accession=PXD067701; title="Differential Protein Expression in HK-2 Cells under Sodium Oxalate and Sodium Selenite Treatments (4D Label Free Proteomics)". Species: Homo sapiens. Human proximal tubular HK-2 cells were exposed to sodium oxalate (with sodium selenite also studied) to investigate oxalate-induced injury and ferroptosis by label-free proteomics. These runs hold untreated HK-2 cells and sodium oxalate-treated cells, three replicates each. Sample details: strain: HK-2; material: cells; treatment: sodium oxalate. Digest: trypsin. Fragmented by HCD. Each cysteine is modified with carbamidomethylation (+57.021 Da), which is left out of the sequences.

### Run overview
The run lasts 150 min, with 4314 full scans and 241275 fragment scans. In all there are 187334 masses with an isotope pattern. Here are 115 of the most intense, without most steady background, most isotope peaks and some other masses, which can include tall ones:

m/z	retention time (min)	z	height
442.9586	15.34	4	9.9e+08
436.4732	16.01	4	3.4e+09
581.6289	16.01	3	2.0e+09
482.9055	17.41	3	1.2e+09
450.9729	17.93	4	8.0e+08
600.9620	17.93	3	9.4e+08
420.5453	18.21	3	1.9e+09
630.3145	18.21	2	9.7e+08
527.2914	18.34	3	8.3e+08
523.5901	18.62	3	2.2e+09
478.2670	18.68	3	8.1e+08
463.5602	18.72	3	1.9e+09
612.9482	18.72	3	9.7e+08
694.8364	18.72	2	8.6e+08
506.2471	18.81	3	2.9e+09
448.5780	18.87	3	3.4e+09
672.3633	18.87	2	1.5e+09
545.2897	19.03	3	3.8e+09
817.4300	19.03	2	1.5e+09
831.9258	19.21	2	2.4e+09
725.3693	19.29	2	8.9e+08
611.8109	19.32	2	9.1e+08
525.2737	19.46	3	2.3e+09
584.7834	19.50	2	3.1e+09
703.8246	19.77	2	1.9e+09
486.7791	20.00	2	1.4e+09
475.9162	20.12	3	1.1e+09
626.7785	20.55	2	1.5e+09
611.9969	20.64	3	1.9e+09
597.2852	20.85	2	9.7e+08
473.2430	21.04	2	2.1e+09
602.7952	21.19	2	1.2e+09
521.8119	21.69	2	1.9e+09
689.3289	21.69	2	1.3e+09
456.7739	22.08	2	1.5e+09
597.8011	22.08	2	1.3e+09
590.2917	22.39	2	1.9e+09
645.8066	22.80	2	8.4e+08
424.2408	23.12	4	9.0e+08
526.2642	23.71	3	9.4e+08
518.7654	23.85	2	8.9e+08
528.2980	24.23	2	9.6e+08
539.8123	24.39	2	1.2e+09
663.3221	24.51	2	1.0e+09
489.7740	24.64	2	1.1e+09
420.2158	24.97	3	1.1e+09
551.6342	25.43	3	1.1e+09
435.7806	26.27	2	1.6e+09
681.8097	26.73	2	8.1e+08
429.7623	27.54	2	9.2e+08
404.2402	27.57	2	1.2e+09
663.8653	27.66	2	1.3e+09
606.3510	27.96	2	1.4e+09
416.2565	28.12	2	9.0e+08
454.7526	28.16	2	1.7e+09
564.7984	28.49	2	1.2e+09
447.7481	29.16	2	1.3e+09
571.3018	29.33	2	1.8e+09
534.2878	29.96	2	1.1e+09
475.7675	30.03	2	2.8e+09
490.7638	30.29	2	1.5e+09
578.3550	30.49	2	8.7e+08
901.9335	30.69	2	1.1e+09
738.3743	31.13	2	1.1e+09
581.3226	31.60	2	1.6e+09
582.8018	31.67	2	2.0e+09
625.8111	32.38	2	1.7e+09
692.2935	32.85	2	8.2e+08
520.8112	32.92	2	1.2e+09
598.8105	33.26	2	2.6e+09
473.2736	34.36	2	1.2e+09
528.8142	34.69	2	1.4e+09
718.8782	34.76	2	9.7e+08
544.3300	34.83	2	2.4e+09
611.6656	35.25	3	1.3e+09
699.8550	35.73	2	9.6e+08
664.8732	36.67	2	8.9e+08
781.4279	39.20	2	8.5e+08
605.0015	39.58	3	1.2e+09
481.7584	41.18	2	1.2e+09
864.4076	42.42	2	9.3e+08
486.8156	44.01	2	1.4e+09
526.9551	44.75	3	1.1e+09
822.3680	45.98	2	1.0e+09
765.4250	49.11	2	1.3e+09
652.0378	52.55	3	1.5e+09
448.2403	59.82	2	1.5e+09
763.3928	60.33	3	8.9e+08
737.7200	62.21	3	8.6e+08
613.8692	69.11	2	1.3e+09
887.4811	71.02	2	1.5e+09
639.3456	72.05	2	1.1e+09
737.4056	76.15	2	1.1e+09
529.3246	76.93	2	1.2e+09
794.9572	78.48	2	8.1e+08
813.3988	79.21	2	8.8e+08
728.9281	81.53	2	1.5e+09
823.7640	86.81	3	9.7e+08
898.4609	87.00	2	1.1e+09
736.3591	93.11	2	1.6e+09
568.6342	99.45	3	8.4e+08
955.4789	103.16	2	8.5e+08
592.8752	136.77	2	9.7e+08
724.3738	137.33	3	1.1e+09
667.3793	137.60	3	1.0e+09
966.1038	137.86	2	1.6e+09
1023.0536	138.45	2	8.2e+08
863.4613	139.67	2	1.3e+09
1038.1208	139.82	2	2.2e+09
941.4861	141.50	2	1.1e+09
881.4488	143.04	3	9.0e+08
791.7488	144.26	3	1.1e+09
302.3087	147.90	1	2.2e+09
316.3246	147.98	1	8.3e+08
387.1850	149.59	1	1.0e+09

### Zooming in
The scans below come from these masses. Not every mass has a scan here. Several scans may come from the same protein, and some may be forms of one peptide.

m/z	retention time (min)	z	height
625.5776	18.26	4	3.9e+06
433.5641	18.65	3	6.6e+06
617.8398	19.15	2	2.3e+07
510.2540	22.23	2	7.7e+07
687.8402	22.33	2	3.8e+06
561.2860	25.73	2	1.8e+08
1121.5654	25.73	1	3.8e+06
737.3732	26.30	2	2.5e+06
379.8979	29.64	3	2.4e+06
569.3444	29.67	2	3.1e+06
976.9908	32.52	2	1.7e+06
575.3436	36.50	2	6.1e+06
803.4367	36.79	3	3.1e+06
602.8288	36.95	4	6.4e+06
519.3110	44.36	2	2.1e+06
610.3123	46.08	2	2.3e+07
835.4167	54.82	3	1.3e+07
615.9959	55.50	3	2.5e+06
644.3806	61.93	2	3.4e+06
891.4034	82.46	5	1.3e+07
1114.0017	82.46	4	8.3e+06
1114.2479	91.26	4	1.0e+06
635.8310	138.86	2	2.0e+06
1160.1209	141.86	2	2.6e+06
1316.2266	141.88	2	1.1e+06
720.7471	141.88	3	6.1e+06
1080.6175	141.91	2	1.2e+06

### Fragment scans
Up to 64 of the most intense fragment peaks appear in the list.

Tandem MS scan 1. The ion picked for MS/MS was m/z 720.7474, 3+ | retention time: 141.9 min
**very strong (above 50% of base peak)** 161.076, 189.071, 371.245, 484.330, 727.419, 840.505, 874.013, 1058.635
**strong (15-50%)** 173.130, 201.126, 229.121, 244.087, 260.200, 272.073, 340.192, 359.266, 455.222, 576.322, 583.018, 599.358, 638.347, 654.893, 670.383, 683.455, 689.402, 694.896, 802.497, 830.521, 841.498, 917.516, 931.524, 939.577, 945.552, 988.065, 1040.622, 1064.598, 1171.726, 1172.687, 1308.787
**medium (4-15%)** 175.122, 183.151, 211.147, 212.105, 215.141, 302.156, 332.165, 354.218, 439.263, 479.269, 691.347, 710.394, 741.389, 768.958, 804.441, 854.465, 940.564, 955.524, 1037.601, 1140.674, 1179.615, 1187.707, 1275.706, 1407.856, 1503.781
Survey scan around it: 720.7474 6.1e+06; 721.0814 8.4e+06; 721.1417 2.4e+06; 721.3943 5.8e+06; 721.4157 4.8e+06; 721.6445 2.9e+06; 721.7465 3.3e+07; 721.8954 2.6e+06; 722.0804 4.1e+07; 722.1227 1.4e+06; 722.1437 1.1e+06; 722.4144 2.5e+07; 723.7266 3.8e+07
What each peak is: 173.13 [a2], 175.12 [y1], 201.13 [b2], 354.22 [y3-17], 371.25 [y3], 484.33 [y4], 599.36 [y5], 710.39 [y6-17], 727.42 [y6], 741.39 [b7-18], 840.51 [y7], 854.47 [b8-18], 939.58 [y8], 955.52 [b9-18], 1040.62 [y9]
Candidates, best first: {"VTNETLTLTFTVLQDIPVR": 0.99}
Source protein: Alpha-2-macroglobulin (A2M, Q7SIH1, Bos taurus), a common contaminant
Likely interfering peptide: GMLDPLEVHLLDFPNIVIK, charge 3, m/z 721.75; its peaks: 189.07 [b2], 260.20 [y2], 302.16 [b3], 683.46 [y6], 830.52 [y7], 945.55 [y8], 1058.64 [y9], 1171.73 [y10], 1308.79 [y11], 1407.86 [y12]

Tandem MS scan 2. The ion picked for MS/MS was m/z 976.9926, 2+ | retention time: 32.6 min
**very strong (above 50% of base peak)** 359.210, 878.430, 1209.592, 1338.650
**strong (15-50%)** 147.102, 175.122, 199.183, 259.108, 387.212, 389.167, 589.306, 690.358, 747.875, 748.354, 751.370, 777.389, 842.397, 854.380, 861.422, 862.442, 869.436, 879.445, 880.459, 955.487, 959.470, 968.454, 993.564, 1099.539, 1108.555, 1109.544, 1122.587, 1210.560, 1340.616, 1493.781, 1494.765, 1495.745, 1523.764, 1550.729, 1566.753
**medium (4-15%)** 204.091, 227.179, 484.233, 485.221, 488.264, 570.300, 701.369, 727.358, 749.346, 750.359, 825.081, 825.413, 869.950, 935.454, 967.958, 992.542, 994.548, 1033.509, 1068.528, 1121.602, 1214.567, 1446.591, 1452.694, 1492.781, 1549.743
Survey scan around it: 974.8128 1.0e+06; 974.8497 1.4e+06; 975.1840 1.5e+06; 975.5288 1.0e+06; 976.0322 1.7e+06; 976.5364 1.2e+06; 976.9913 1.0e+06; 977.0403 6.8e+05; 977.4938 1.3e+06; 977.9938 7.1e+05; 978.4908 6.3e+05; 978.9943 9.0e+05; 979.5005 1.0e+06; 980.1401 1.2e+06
What each peak is: 175.12 [y1], 199.18 [a2], 227.18 [b2], 359.21 [y3], 387.21 [b3], 389.17 [int(CGK[Carbamyl])], 488.26 [y4], 589.31 [y5], 690.36 [y6], 727.36 [b6-17], 777.39 [y7], 861.42 [y8-17], 878.43 [y8], 1108.56 [y10], 1209.59 [y11], 1338.65 [y12], 1549.74 [y14-17], 1566.75 [y14]
Candidates, best first: {"LLCGK[Carbamyl]ETMVTSTTEPSR": 0.40}
Source protein: Glucosidase 2 subunit beta (PRKCSH, P14314), if the peptide is right

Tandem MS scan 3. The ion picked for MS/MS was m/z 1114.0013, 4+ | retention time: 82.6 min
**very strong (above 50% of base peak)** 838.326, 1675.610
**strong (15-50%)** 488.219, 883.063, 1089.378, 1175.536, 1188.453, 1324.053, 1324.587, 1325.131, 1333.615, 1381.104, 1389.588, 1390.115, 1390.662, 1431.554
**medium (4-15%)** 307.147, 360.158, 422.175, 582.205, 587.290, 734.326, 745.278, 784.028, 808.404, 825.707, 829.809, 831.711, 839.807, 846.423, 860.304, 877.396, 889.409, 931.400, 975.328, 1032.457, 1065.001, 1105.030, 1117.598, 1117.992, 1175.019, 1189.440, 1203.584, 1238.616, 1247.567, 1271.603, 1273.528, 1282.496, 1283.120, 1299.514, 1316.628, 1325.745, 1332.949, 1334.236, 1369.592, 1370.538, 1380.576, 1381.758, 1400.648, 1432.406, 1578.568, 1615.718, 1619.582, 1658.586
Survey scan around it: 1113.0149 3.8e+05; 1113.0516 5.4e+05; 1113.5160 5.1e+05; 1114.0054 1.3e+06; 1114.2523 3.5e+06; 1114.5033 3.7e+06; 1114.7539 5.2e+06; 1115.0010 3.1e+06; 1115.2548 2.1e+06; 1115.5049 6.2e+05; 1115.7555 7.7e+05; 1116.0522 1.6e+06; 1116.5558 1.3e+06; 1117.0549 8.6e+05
What each peak is: 307.15 [y2], 360.16 [int(PFD)], 422.18 [y3], 488.22 [int(PFDQ)], 582.21 [y4], 587.29 [int(PFDQV)], 734.33 [int(PFTCLD)], 745.28 [y5], 829.81 [y13-17(2+)], 831.71 [b22(3+)], 838.33 [y13(2+)], 846.42 [b8], 860.30 [y6], 975.33 [y7], 1089.38 [y8], 1175.02 [b20(2+)], 1188.45 [y9], 1271.60 [b11], 1324.59 [b24-17(2+)], 1381.10 [b25-17(2+)], 1400.65 [b12], 1431.55 [y11], 1578.57 [y12], 1615.72 [b14], 1658.59 [y13-17], 1675.61 [y13]
Candidates, best first: {"GVSLTNHHFYDESKPFTCLDGSATIPFDQVNDDYCDCK": 0.90}
Source protein: Glucosidase 2 subunit beta (PRKCSH, P14314)

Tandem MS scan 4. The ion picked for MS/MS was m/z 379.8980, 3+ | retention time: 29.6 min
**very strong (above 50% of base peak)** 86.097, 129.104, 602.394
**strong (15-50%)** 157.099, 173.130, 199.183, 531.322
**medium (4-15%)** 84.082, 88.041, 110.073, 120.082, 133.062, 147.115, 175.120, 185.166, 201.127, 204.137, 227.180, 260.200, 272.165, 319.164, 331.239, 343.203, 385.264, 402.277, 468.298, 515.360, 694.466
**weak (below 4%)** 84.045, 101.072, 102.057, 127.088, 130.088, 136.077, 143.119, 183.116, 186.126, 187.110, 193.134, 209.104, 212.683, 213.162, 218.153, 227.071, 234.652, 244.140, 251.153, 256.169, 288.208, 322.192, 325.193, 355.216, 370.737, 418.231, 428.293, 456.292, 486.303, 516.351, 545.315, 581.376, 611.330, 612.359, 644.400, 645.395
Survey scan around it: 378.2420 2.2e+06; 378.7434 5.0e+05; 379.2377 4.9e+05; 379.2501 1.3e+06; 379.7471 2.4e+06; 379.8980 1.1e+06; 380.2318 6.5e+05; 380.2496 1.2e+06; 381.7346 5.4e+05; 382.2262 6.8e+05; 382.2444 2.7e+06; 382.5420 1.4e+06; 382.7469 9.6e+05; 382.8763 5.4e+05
What each peak is: 84.05 [immonium Q-17], 84.08 [immonium K-17], 86.10 [immonium L/I], 88.04 [a1], 101.07 [immonium Q], 110.07 [immonium H], 129.10 [y1-18], 130.09 [y1-17], 147.12 [y1], 201.13 [y2-17], 218.15 [y2], 227.07 [b2-17], 234.65 [y4(2+)], 322.19 [int(LHA)], 355.22 [y3], 468.30 [y4], 581.38 [y5], 694.47 [y6]
Candidates, best first: {"DQTVLILHAK": 0.85}
Source protein: Recombining binding protein suppressor of hairless (RBPJ, Q06330)

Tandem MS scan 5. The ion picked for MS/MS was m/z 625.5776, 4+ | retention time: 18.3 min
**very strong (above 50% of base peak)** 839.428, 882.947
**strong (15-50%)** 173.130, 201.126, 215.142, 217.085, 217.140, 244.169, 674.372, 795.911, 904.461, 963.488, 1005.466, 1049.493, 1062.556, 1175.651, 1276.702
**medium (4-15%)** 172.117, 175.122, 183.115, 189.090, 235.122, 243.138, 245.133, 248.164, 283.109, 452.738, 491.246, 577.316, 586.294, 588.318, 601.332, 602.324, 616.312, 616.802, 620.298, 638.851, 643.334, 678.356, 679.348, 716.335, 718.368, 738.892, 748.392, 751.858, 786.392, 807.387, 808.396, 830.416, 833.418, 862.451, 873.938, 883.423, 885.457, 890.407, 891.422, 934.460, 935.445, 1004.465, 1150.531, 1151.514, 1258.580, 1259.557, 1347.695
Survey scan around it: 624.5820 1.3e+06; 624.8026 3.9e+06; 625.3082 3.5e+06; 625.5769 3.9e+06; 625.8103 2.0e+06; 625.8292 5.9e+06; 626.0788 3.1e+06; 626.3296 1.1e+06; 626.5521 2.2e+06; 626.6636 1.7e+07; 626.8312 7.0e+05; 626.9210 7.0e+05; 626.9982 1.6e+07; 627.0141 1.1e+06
What each peak is: 215.14 [a2], 243.14 [b2], 244.17 [y2], 601.33 [y5], 786.39 [b7], 885.46 [b8], 934.46 [y18-18(2+)]
Candidates, best first: {"IEPHHTAVLGEGDSVQVENKDPK": 0.60}
Source protein: Pirin (PIR, O00625), if the peptide is right

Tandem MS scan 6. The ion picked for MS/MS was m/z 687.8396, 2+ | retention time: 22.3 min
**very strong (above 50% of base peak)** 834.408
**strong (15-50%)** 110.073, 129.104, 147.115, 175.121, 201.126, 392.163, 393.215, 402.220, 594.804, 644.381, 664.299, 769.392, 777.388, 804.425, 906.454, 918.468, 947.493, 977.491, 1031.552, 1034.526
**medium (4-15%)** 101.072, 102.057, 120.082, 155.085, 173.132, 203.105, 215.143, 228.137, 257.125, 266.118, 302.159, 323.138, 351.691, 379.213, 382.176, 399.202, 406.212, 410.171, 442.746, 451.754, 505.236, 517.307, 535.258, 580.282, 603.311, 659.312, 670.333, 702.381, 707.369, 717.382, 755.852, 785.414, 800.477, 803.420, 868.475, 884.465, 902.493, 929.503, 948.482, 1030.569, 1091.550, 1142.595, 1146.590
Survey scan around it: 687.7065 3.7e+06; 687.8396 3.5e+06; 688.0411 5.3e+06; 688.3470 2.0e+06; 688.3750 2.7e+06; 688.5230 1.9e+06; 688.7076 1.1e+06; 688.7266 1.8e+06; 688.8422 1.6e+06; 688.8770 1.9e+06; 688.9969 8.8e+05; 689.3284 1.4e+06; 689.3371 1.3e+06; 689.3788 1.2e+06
What each peak is: 102.06 [a1], 175.12 [y1], 266.12 [b3-18], 323.14 [b4-18], 406.21 [y4], 410.17 [b5-18], 535.26 [y5], 580.28 [b7-18], 594.80 [y12(2+)], 664.30 [y6], 777.39 [y7], 834.41 [y8], 947.49 [y9], 1034.53 [y10], 1091.55 [y11]
Candidates, best first: {"EGPGSLGLEESGSR": 0.99}
Source protein: Nuclear inhibitor of protein phosphatase 1 (PPP1R8, Q12972)

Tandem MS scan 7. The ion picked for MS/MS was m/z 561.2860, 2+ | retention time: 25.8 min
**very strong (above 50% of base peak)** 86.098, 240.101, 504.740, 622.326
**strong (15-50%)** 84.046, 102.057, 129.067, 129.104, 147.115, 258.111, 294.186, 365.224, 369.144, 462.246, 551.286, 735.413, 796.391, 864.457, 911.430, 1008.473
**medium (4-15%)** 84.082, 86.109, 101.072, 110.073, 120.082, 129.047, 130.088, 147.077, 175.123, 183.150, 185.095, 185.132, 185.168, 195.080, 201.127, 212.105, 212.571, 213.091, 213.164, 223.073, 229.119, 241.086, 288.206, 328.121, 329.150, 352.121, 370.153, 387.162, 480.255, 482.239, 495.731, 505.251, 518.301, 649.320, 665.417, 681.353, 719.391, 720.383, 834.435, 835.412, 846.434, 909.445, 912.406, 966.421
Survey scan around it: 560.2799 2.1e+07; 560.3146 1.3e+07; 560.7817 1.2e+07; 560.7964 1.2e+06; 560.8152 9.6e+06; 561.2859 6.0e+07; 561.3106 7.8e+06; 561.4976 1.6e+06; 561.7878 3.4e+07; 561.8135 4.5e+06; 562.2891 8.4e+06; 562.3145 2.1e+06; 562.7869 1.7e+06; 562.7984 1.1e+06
What each peak is: 84.05 [immonium E-18], 84.08 [immonium K-17], 86.10 [immonium L/I], 101.07 [immonium Q], 102.06 [a1], 120.08 [immonium F], 129.10 [y1-18], 130.09 [y1-17], 147.12 [y1], 185.13 [int(LA)], 240.10 [b2-18], 241.09 [b2-17], 258.11 [b2], 294.19 [y2], 329.15 [int(AADA)], 365.22 [y3], 369.14 [b3-18], 462.25 [y4-18], 480.26 [y4], 551.29 [y5], 622.33 [y6], 735.41 [y7], 864.46 [y8]
Candidates, best first: {"EQELAADAFK": 0.99}
Source protein: Glucosidase 2 subunit beta (PRKCSH, P14314)

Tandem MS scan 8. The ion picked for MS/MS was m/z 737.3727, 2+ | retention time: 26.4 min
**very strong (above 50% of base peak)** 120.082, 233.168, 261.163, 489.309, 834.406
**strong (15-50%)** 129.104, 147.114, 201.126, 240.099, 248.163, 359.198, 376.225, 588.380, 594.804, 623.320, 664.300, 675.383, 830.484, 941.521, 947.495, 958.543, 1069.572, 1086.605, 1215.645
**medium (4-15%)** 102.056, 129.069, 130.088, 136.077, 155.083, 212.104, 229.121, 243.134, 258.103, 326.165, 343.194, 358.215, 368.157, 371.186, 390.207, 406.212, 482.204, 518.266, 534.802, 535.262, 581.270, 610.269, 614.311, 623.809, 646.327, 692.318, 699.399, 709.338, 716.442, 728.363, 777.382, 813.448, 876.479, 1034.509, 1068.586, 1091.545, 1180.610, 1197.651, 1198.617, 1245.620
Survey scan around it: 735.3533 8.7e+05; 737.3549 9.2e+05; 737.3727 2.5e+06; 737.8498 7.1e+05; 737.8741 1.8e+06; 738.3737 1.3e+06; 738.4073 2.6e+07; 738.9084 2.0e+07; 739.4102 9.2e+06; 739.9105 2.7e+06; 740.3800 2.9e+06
Against scan 6, this peptide measures about 99.07 Da heavier. Shared peaks include that scan's y4, y6, y7, y8, y9, y11 and y12(2+).
What each peak is: 102.06 [immonium E], 201.13 [a2], 229.12 [b2], 406.21 [y4], 594.80 [y12(2+)], 614.31 [y13-18(2+)], 623.32 [y13(2+)], 664.30 [y6], 728.36 [parent-18(2+)], 777.38 [y7], 834.41 [y8], 947.50 [y9], 1091.55 [y11], 1245.62 [y13]
Candidates, best first: {"VEGPGSLGLEESGSR": 0.99}
Source protein: Nuclear inhibitor of protein phosphatase 1 (PPP1R8, Q12972)

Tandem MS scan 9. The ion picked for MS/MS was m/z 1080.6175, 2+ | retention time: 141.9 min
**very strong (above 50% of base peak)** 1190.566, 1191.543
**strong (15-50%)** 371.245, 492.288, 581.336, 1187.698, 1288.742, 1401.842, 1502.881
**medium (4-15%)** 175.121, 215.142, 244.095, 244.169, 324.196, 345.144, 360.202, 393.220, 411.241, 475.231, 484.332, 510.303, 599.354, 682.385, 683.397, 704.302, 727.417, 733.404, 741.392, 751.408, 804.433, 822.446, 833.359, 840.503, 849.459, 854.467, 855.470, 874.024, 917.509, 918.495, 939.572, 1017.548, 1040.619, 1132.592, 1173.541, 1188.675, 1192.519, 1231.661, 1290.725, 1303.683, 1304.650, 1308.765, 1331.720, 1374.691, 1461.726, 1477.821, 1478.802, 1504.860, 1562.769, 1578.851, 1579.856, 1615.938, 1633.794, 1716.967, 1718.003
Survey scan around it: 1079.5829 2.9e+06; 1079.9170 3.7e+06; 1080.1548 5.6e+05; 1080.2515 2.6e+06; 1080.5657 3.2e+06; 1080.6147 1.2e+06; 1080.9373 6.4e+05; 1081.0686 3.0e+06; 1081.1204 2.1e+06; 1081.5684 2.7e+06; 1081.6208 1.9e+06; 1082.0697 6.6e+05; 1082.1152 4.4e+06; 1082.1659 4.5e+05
The same neutral mass as scan 1, in a different charge state and at about the same time. Shared peaks include that scan's y1, y3, y4, y5, y6, y7, y8 and y9.
What each peak is: 175.12 [y1], 345.14 [int(TNE)], 371.25 [y3], 484.33 [y4], 581.34 [y5-18], 599.35 [y5], 727.42 [y6], 741.39 [b7-18], 840.50 [y7], 854.47 [b8-18], 855.47 [b8-17], 939.57 [y8], 1040.62 [y9], 1187.70 [y10], 1288.74 [y11], 1303.68 [b12-17], 1401.84 [y12], 1502.88 [y13], 1615.94 [y14]
Candidates, best first: {"VTNETLTLTFTVLQDIPVR": 0.99}
Source protein: Alpha-2-macroglobulin (A2M, Q7SIH1, Bos taurus), a common contaminant

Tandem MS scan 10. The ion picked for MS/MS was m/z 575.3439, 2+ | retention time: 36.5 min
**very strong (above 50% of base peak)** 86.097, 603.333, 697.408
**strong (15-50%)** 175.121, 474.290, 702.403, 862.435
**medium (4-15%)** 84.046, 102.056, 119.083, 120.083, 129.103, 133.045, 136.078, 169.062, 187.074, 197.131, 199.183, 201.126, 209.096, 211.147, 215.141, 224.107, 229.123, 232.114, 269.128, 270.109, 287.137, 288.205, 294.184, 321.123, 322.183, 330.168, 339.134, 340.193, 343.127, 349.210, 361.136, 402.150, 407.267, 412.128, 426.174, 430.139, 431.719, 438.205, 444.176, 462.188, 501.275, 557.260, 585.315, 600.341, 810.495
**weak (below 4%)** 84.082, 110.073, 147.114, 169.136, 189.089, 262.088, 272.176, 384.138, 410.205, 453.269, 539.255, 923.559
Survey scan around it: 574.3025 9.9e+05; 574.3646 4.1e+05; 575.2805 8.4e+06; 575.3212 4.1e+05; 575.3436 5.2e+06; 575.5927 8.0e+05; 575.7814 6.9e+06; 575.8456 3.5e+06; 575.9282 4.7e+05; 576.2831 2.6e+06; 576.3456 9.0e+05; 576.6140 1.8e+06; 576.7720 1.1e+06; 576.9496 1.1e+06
What each peak is: 84.05 [immonium E-18], 86.10 [immonium L/I], 102.06 [a1], 175.12 [y1], 209.10 [b2-18], 272.18 [y2], 322.18 [b3-18], 340.19 [b3], 349.21 [y6(2+)], 453.27 [b4], 501.28 [y4], 600.34 [y5], 697.41 [y6], 810.50 [y7], 923.56 [y8]
Candidates, best first: {"EPIIPVTQPR": 0.99}
Source protein: Symplekin (SYMPK, Q92797)

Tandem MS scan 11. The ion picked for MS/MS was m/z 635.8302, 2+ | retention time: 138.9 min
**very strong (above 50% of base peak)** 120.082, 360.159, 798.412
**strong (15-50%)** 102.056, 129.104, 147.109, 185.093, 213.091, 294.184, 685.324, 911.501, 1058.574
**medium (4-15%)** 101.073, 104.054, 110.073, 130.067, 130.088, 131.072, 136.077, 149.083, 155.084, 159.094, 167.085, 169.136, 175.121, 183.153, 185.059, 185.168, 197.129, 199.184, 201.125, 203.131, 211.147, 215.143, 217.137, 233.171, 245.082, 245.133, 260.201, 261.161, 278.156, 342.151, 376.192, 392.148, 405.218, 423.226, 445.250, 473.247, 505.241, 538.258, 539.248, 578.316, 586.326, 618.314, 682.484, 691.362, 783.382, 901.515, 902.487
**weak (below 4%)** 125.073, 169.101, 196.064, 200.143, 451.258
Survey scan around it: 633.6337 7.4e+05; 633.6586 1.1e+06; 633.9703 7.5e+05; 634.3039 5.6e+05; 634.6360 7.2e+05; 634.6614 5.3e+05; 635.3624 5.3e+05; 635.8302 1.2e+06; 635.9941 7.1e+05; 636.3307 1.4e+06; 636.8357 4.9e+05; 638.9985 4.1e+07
What each peak is: 102.06 [immonium E], 120.08 [immonium F], 129.10 [y1-18], 130.09 [y1-17], 185.09 [a2], 213.09 [b2], 217.14 [int(PF-28)], 245.08 [int(DE)], 245.13 [int(PF)], 261.16 [int(FL)], 294.18 [y2], 342.15 [b3-18], 360.16 [b3], 376.19 [int(LFD)], 392.15 [int(FDE)], 405.22 [y3-18], 423.23 [y3], 445.25 [a4], 473.25 [b4], 538.26 [y4], 578.32 [y9(2+)], 586.33 [b5], 685.32 [y5], 798.41 [y6], 911.50 [y7], 1058.57 [y8]
Candidates, best first: {"DPFLLFDEFK": 0.99}
Source protein: Pirin (PIR, O00625)

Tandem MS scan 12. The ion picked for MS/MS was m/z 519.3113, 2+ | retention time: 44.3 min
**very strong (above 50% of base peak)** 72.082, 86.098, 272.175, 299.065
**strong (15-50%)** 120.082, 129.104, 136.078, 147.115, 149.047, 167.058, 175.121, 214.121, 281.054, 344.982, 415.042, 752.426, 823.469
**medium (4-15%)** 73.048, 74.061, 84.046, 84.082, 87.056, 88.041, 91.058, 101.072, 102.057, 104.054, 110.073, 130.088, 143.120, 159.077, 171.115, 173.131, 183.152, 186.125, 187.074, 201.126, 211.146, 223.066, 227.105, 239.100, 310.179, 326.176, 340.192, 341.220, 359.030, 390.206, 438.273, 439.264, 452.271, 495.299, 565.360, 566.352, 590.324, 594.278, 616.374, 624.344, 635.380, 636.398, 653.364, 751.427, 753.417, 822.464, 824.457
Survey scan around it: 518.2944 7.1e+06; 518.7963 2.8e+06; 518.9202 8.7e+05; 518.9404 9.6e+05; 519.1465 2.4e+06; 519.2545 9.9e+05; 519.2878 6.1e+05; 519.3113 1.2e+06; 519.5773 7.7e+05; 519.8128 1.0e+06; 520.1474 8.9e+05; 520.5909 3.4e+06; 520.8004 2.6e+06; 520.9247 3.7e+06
What each peak is: 72.08 [immonium V], 84.05 [immonium E-18], 86.10 [immonium L/I], 88.04 [immonium D], 102.06 [immonium E], 175.12 [y1], 183.15 [a2], 211.15 [b2], 272.18 [y2], 326.18 [int(PEV)], 340.19 [b3], 439.26 [b4], 653.36 [int(PEVLVD)]
Candidates, best first: {"IPEVLVDPR": 0.40}
Source protein: Serine/threonine-protein kinase PLK1 (PLK1, P53350), if the peptide is right

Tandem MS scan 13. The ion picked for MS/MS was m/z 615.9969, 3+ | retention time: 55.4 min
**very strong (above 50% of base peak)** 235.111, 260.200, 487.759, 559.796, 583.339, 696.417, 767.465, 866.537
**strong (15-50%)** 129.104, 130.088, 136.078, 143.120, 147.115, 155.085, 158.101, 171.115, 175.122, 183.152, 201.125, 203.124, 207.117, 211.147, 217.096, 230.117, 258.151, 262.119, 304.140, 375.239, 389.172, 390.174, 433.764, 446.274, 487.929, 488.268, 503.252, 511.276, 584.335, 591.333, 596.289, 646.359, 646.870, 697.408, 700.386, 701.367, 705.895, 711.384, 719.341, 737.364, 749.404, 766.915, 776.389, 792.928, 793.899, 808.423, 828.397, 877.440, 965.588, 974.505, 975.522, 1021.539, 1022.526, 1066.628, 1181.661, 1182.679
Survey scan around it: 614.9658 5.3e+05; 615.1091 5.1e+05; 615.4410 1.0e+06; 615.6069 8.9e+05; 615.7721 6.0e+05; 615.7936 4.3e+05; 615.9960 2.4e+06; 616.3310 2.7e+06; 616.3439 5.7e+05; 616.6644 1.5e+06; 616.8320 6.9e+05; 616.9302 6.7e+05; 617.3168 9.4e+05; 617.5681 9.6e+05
What each peak is: 175.12 [y1], 262.12 [b3], 375.24 [y3], 433.76 [y8(2+)], 446.27 [y4], 583.34 [y5], 591.33 [y11(2+)], 646.36 [y12-18(2+)], 696.42 [y6], 705.90 [y13(2+)], 749.40 [y14(2+)], 767.47 [y7], 792.93 [y15(2+)], 866.54 [y8], 965.59 [y9], 1066.63 [y10], 1181.66 [y11]
Candidates, best first: {"GGFSSTQDTVVALHALSR": 0.99}
Source protein: Alpha-2-macroglobulin (A2M, Q7SIH1, Bos taurus), a common contaminant

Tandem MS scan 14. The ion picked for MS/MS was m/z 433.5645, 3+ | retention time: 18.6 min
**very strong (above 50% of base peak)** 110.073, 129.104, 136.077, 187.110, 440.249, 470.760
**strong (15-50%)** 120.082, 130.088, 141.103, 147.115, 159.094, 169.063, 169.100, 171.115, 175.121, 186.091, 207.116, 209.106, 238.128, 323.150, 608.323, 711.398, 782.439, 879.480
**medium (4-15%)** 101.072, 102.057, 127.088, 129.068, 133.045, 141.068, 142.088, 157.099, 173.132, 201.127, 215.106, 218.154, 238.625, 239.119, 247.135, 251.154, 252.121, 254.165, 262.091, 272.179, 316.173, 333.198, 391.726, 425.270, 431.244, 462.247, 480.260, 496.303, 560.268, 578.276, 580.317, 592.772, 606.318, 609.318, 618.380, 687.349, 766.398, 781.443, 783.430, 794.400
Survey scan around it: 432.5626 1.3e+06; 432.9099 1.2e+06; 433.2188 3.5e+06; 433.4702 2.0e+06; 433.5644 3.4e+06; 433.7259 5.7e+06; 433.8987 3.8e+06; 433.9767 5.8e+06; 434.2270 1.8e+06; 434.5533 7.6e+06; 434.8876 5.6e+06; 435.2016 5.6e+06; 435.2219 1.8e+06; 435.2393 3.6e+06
What each peak is: 101.07 [immonium Q], 110.07 [immonium H], 120.08 [immonium F], 169.06 [b2-17], 175.12 [y1], 186.09 [b2], 391.73 [y7(2+)], 425.27 [y3], 431.24 [y8-18(2+)], 440.25 [y8(2+)], 496.30 [y4], 711.40 [y6], 782.44 [y7], 879.48 [y8]
Candidates, best first: {"GQSFPASQAHLR": 0.99}
Source protein: Alpha-2-macroglobulin (A2M, Q7SIH1, Bos taurus), a common contaminant

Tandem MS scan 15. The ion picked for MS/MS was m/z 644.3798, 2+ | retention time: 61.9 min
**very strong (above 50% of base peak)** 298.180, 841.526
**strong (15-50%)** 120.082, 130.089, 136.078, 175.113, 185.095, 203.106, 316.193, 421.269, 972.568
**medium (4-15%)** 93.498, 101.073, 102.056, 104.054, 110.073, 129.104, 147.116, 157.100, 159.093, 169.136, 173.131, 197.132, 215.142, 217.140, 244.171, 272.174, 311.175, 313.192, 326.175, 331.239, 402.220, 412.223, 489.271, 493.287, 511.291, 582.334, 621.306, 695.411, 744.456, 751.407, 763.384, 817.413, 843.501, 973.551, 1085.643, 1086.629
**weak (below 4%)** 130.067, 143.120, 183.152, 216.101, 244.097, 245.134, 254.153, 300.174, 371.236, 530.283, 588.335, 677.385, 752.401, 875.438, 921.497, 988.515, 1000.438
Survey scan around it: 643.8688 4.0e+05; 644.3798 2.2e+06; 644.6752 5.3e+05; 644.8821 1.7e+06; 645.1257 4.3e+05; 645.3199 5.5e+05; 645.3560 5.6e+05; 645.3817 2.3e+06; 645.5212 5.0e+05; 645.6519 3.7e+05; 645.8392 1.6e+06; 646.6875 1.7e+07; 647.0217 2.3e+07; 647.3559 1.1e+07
What each peak is: 104.05 [immonium M], 129.10 [y1-18], 130.09 [y1-17], 147.12 [y1], 169.14 [int(PV-28)], 175.11 [a2], 185.10 [b2-18], 197.13 [int(PV)], 203.11 [b2], 215.14 [int(TL)], 216.10 [int(NT)], 217.14 [int(LM-28)], 245.13 [int(LM)], 298.18 [b3-18], 311.18 [int(PVN)], 316.19 [b3], 331.24 [y3], 412.22 [int(PVNT)], 421.27 [y8(2+)], 511.29 [int(PVNTV)], 582.33 [int(PVNTVA)], 841.53 [y8], 972.57 [y9], 1085.64 [y10]
Candidates, best first: {"TTLMPVNTVALK": 0.99}
Source protein: Mitochondrial antiviral-signaling protein (MAVS, Q7Z434)

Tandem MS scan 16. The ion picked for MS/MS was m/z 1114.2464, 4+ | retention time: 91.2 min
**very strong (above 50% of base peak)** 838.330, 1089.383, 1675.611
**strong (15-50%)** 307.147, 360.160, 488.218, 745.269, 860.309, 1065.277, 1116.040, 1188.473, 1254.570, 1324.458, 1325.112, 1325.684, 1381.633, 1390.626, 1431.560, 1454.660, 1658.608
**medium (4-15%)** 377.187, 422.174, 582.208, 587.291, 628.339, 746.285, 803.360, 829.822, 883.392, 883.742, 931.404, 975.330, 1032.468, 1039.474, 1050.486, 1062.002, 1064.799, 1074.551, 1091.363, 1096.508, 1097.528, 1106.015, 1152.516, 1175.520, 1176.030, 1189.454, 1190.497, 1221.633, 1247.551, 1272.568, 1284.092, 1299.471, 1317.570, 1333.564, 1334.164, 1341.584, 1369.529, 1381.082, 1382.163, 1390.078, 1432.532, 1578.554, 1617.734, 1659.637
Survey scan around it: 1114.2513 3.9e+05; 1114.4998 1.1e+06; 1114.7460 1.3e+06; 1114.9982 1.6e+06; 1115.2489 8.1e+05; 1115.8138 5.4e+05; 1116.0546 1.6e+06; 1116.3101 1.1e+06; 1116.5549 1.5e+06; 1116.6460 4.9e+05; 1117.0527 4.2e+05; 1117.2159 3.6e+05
Against scan 3, this peptide measures about 0.98 Da heavier. The peaks in common include that scan's y4, y5, y6, y7, y8, y12, y13 and y13(2+). Moved by the same mass, divided by the ion's charge: that scan's b11 to 1272.57, b20(2+) to 1175.52.
What each peak is: 307.15 [y2], 360.16 [int(PFD)], 422.17 [y3], 488.22 [int(PFDQ)], 582.21 [y4], 587.29 [int(PFDQV)], 745.27 [y5], 829.82 [y13-17(2+)], 838.33 [y13(2+)], 860.31 [y6], 975.33 [y7], 1089.38 [y8], 1175.52 [b20(2+)], 1176.03 [b20(2+) isotope], 1247.55 [b22(2+)], 1254.57 [b11-18], 1272.57 [b11], 1299.47 [y10-17], 1325.11 [b24-17(2+)], 1381.63 [b25-17(2+)], 1578.55 [y12], 1658.61 [y13-17], 1675.61 [y13]
Candidates, best first: {"GVSLTN[Deamidated]HHFYDESKPFTCLDGSATIPFDQVNDDYCDCK": 0.70}
Source protein: Glucosidase 2 subunit beta (PRKCSH, P14314), if the peptide is right

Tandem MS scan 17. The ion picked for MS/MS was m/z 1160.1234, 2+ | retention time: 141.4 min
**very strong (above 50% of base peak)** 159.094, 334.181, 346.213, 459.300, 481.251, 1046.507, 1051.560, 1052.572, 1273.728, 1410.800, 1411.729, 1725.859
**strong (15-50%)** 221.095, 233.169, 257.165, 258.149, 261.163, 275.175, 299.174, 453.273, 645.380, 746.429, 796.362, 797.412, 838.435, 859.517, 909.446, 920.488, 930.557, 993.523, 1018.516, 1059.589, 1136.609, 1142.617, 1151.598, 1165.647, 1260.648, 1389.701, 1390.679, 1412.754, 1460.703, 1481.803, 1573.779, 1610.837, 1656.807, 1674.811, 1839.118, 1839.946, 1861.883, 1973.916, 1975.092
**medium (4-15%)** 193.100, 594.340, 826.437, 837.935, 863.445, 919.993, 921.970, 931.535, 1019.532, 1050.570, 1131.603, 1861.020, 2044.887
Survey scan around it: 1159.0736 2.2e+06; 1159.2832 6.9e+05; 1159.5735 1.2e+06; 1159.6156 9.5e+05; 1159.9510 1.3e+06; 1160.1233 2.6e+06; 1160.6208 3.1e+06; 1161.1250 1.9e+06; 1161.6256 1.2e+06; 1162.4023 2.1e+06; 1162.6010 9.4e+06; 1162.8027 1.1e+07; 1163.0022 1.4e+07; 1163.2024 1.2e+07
What each peak is: 159.09 [immonium W], 193.10 [a2], 221.10 [b2], 233.17 [int(IF-28)], 257.17 [y2-18], 258.15 [y2-17], 261.16 [int(IF)], 275.18 [y2], 334.18 [b3], 346.21 [y3], 459.30 [y4], 481.25 [b4], 594.34 [b5], 645.38 [y5], 746.43 [y6], 797.41 [y14-17(2+)], 837.94 [b15(2+)], 838.44 [b15(2+) isotope], 859.52 [y7], 863.45 [y15(2+)], 909.45 [b8], 919.99 [y16(2+)], 920.49 [y16(2+) isotope], 921.97 [b16-18(2+)], 930.56 [y8], 993.52 [y17(2+)], 1018.52 [a9], 1046.51 [b9], 1059.59 [y9], 1131.60 [y19(2+)], 1142.62 [y10-18], 1151.60 [parent-17(2+)], 1260.65 [b11], 1273.73 [y11], 1389.70 [b12], 1410.80 [y12], 1460.70 [b13], 1481.80 [y13], 1573.78 [b14], 1610.84 [y14], 1656.81 [b15-18], 1674.81 [b15], 1725.86 [y15]
Candidates, best first: {"GYIFIDEAHITEALTWLAQK": 0.99}
Source protein: Alpha-2-macroglobulin (A2M, Q7SIH1, Bos taurus), a common contaminant

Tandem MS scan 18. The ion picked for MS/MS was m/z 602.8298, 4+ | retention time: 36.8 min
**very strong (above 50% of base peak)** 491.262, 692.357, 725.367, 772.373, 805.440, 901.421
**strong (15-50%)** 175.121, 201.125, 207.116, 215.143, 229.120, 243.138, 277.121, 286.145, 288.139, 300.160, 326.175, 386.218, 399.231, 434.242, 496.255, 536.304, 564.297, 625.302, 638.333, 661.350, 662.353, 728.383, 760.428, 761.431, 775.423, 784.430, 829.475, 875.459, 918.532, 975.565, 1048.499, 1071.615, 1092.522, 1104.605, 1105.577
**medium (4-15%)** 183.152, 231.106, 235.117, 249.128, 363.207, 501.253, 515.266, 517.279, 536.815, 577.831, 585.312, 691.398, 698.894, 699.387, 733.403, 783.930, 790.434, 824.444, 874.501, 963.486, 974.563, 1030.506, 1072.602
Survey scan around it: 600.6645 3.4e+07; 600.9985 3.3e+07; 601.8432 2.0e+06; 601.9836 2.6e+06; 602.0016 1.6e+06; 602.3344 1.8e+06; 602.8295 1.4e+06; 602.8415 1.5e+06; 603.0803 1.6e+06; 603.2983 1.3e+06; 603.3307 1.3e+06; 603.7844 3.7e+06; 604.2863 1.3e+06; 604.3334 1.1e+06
What each peak is: 175.12 [y1], 215.14 [a2], 243.14 [b2], 326.18 [int(PID)], 363.21 [y3], 434.24 [y4], 491.26 [y5], 536.30 [b9(2+)], 638.33 [y6], 698.89 [b12(2+)], 725.37 [y7], 733.40 [b13-18(2+)], 783.93 [b14-18(2+)], 784.43 [b14-17(2+)], 824.44 [y8], 1071.62 [b9]
Candidates, best first: {"LEPHKPQQIPIDSTVSFGASTR": 0.90}
Source protein: Nuclear inhibitor of protein phosphatase 1 (PPP1R8, Q12972)

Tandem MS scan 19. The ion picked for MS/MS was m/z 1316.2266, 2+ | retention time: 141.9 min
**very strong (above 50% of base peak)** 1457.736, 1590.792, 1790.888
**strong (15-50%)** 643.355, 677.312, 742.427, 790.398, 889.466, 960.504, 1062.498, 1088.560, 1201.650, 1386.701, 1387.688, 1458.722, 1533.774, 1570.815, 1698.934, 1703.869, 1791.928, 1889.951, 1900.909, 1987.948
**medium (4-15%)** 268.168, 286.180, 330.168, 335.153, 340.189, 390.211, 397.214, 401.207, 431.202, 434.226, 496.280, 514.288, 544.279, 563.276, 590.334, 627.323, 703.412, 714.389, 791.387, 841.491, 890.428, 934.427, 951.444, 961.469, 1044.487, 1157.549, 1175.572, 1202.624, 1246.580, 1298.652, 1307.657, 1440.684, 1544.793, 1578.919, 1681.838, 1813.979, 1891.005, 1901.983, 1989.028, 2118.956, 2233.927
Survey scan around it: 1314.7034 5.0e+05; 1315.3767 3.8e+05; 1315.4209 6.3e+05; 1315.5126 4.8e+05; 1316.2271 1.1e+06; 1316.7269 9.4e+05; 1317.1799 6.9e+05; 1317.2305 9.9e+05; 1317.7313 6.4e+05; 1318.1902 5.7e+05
What each peak is: 390.21 [y4], 590.33 [y6], 703.41 [y7], 742.43 [b7], 841.49 [b8], 1533.77 [y14], 1590.79 [y15], 1703.87 [y16]
Candidates, best first: {"VVFGPELVSLGPEEQFTVLSLSAGR": 0.75}
Source protein: Major vault protein (MVP, Q14764), if the peptide is right

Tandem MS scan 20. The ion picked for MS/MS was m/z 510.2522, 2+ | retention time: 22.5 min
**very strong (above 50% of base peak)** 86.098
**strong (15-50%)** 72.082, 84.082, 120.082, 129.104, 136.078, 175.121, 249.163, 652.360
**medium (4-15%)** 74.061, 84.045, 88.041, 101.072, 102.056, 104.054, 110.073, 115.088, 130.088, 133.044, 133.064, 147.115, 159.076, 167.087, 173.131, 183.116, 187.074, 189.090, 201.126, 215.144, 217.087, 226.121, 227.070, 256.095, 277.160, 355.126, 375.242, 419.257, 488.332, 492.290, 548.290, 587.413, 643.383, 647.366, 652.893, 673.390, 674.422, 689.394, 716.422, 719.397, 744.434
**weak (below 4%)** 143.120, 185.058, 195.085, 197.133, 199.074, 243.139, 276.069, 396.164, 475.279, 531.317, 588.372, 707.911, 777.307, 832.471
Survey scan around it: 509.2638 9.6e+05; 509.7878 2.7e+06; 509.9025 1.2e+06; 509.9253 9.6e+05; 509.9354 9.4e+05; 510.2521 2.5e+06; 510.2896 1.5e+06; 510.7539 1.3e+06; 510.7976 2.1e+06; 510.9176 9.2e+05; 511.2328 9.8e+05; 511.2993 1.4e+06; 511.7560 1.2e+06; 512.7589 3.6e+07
What each peak is: 72.08 [immonium V], 84.05 [immonium E-18], 86.10 [immonium L/I], 88.04 [immonium D], 101.07 [immonium Q], 102.06 [a1], 104.05 [immonium M], 175.12 [y1], 227.07 [b2-18], 355.13 [b3-18], 548.29 [y4], 647.37 [y5]
Candidates, best first: {"EDQVEMLR": 0.50}
Source protein: Glucosidase 2 subunit beta (PRKCSH, P14314), if the peptide is right

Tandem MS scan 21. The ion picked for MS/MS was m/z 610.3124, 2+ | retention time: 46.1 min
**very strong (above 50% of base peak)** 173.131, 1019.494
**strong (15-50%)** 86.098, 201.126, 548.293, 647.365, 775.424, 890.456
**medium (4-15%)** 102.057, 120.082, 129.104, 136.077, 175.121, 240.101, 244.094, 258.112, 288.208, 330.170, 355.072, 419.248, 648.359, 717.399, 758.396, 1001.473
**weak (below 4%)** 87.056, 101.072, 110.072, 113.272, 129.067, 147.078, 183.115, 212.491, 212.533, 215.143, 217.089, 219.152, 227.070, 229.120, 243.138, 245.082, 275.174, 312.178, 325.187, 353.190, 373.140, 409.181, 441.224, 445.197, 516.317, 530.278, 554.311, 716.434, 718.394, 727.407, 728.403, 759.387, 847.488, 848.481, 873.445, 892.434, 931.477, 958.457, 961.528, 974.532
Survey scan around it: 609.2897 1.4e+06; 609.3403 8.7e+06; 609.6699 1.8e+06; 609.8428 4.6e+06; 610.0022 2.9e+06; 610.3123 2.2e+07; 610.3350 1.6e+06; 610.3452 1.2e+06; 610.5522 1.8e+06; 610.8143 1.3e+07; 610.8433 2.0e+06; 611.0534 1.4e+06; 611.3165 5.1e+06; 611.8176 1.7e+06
What each peak is: 86.10 [immonium L/I], 101.07 [immonium Q], 102.06 [immonium E], 173.13 [a2], 175.12 [y1], 183.12 [b2-18], 201.13 [b2], 215.14 [int(LE-28)], 227.07 [int(ED-18)], 229.12 [int(VE)], 243.14 [int(LE)], 244.09 [int(DQ)], 245.08 [int(ED)], 288.21 [y2], 330.17 [b3], 373.14 [int(EDQ)], 419.25 [y3], 445.20 [b4], 530.28 [y4-18], 548.29 [y4], 647.37 [y5], 758.40 [y6-17], 775.42 [y6], 890.46 [y7], 1001.47 [y8-18], 1019.49 [y8]
Candidates, best first: {"SLEDQVEMLR": 0.99}
Source protein: Glucosidase 2 subunit beta (PRKCSH, P14314)

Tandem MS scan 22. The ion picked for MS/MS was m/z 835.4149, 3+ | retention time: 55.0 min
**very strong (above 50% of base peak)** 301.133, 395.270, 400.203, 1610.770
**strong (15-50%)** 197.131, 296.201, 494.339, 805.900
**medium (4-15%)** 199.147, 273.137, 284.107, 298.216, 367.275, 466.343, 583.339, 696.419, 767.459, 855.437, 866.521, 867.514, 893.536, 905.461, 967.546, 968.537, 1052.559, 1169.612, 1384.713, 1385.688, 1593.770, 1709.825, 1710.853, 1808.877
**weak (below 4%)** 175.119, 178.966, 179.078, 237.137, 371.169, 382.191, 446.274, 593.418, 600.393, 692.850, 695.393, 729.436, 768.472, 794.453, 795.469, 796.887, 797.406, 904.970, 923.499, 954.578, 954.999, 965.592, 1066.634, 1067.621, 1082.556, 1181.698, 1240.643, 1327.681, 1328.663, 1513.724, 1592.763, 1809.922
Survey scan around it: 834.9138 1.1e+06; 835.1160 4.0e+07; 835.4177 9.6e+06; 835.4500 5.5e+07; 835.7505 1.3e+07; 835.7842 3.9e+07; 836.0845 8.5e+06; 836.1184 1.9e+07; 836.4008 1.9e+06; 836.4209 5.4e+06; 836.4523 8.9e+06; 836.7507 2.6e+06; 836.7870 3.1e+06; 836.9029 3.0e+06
Relative to scan 13, the neutral mass is about 658.25 Da heavier. Shared peaks include scan 13's y1, y4, y5, y6, y7, y8, y9 and y10.
What each peak is: 175.12 [y1], 371.17 [b3], 446.27 [y4], 583.34 [y5], 696.42 [y6], 767.46 [y7], 866.52 [y8], 965.59 [y9], 1066.63 [y10]
Candidates, best first: {"QQNCQGGFSSTQDTVVALHALSR": 0.90}
Source protein: Alpha-2-macroglobulin (A2M, Q7SIH1, Bos taurus), a common contaminant
Likely interfering peptide: YHVPVVVVPEGSASDTHEQAILR, charge 3, m/z 835.12; its peaks: 301.13 [b2], 400.20 [b3], 695.39 [b6], 1082.56 [y9], 1513.72 [y14]

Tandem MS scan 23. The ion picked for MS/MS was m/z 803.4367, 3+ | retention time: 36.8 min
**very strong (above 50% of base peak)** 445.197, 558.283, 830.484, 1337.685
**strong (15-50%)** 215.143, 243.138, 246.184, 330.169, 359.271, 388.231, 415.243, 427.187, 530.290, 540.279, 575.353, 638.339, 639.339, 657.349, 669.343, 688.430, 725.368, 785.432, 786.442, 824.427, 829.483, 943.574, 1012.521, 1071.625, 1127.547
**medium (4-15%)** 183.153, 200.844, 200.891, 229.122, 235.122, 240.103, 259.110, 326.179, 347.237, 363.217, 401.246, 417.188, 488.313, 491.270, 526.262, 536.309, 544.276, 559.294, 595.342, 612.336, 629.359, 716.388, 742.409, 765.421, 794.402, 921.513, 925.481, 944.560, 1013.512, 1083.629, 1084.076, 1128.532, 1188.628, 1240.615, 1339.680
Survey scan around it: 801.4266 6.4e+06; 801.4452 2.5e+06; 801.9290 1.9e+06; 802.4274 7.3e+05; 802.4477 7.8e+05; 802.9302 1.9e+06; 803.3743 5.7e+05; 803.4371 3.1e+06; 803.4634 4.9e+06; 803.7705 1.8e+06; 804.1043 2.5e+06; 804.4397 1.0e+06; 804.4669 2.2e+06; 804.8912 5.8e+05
Same neutral mass as scan 18, in a different charge state and at about the same time. Recurring here: that scan's b2, b9, b9(2+), y5, y6, y7 and y8.
What each peak is: 215.14 [a2], 243.14 [b2], 363.22 [int(PHK)], 491.27 [y5], 536.31 [b9(2+)], 638.34 [y6], 669.34 [y13(2+)], 716.39 [int(PHKPQQ)], 725.37 [y7], 742.41 [b13(2+)], 824.43 [y8], 925.48 [y9], 1012.52 [y10], 1071.63 [b9], 1127.55 [y11], 1240.62 [y12], 1337.69 [y13]
Candidates, best first: {"LEPHKPQQIPIDSTVSFGASTR": 0.90}
Source protein: Nuclear inhibitor of protein phosphatase 1 (PPP1R8, Q12972)

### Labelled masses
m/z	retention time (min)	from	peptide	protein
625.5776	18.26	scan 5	IEPHHTAVLGEGDSVQVENKDPK (uncertain)	PIR, if the peptide is right
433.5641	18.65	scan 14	GQSFPASQAHLR	A2M of Bos taurus, a contaminant
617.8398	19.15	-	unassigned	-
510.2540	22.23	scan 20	EDQVEMLR (uncertain)	PRKCSH, if the peptide is right
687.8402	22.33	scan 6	EGPGSLGLEESGSR	PPP1R8
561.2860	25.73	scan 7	EQELAADAFK	PRKCSH
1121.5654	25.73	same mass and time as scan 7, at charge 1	EQELAADAFK	PRKCSH
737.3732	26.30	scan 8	VEGPGSLGLEESGSR	PPP1R8
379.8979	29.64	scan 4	DQTVLILHAK	RBPJ
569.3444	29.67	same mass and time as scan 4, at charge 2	DQTVLILHAK	RBPJ
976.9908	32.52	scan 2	LLCGK[Carbamyl]ETMVTSTTEPSR (only a guess)	PRKCSH, if the peptide is right
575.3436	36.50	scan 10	EPIIPVTQPR	SYMPK
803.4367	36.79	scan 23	LEPHKPQQIPIDSTVSFGASTR	PPP1R8
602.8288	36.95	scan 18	LEPHKPQQIPIDSTVSFGASTR	PPP1R8
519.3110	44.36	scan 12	IPEVLVDPR (only a guess)	PLK1, if the peptide is right
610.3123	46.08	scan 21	SLEDQVEMLR	PRKCSH
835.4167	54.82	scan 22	QQNCQGGFSSTQDTVVALHALSR	A2M of Bos taurus, a contaminant
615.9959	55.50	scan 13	GGFSSTQDTVVALHALSR	A2M of Bos taurus, a contaminant
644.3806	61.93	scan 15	TTLMPVNTVALK	MAVS
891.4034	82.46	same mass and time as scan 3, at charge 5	GVSLTNHHFYDESKPFTCLDGSATIPFDQVNDDYCDCK	PRKCSH
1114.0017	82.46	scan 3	GVSLTNHHFYDESKPFTCLDGSATIPFDQVNDDYCDCK	PRKCSH
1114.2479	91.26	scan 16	GVSLTN[Deamidated]HHFYDESKPFTCLDGSATIPFDQVNDDYCDCK (uncertain)	PRKCSH, if the peptide is right
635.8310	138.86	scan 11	DPFLLFDEFK	PIR
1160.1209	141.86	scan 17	GYIFIDEAHITEALTWLAQK	A2M of Bos taurus, a contaminant
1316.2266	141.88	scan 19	VVFGPELVSLGPEEQFTVLSLSAGR (uncertain)	MVP, if the peptide is right
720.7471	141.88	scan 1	VTNETLTLTFTVLQDIPVR	A2M of Bos taurus, a contaminant
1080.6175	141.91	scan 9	VTNETLTLTFTVLQDIPVR	A2M of Bos taurus, a contaminant

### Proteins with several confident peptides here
- Scans 1, 9, 13, 14, 17 and 22: 5 peptides of Alpha-2-macroglobulin (A2M, Q7SIH1, Bos taurus), a common contaminant. These scans cover residues 575-586, 1091-1110, 1278-1300 and 1458-1476 of its 1510 residues.
- Scans 3, 7 and 21: 3 peptides of Glucosidase 2 subunit beta (PRKCSH, P14314). These scans cover residues 22-59, 168-177 and 210-219 of its 528 residues. Scans 2, 16 and 20 may belong here too.
- Scans 6, 8, 18 and 23: 3 peptides of Nuclear inhibitor of protein phosphatase 1 (PPP1R8, Q12972). These scans cover residues 101-122 and 238-252 of its 351 residues.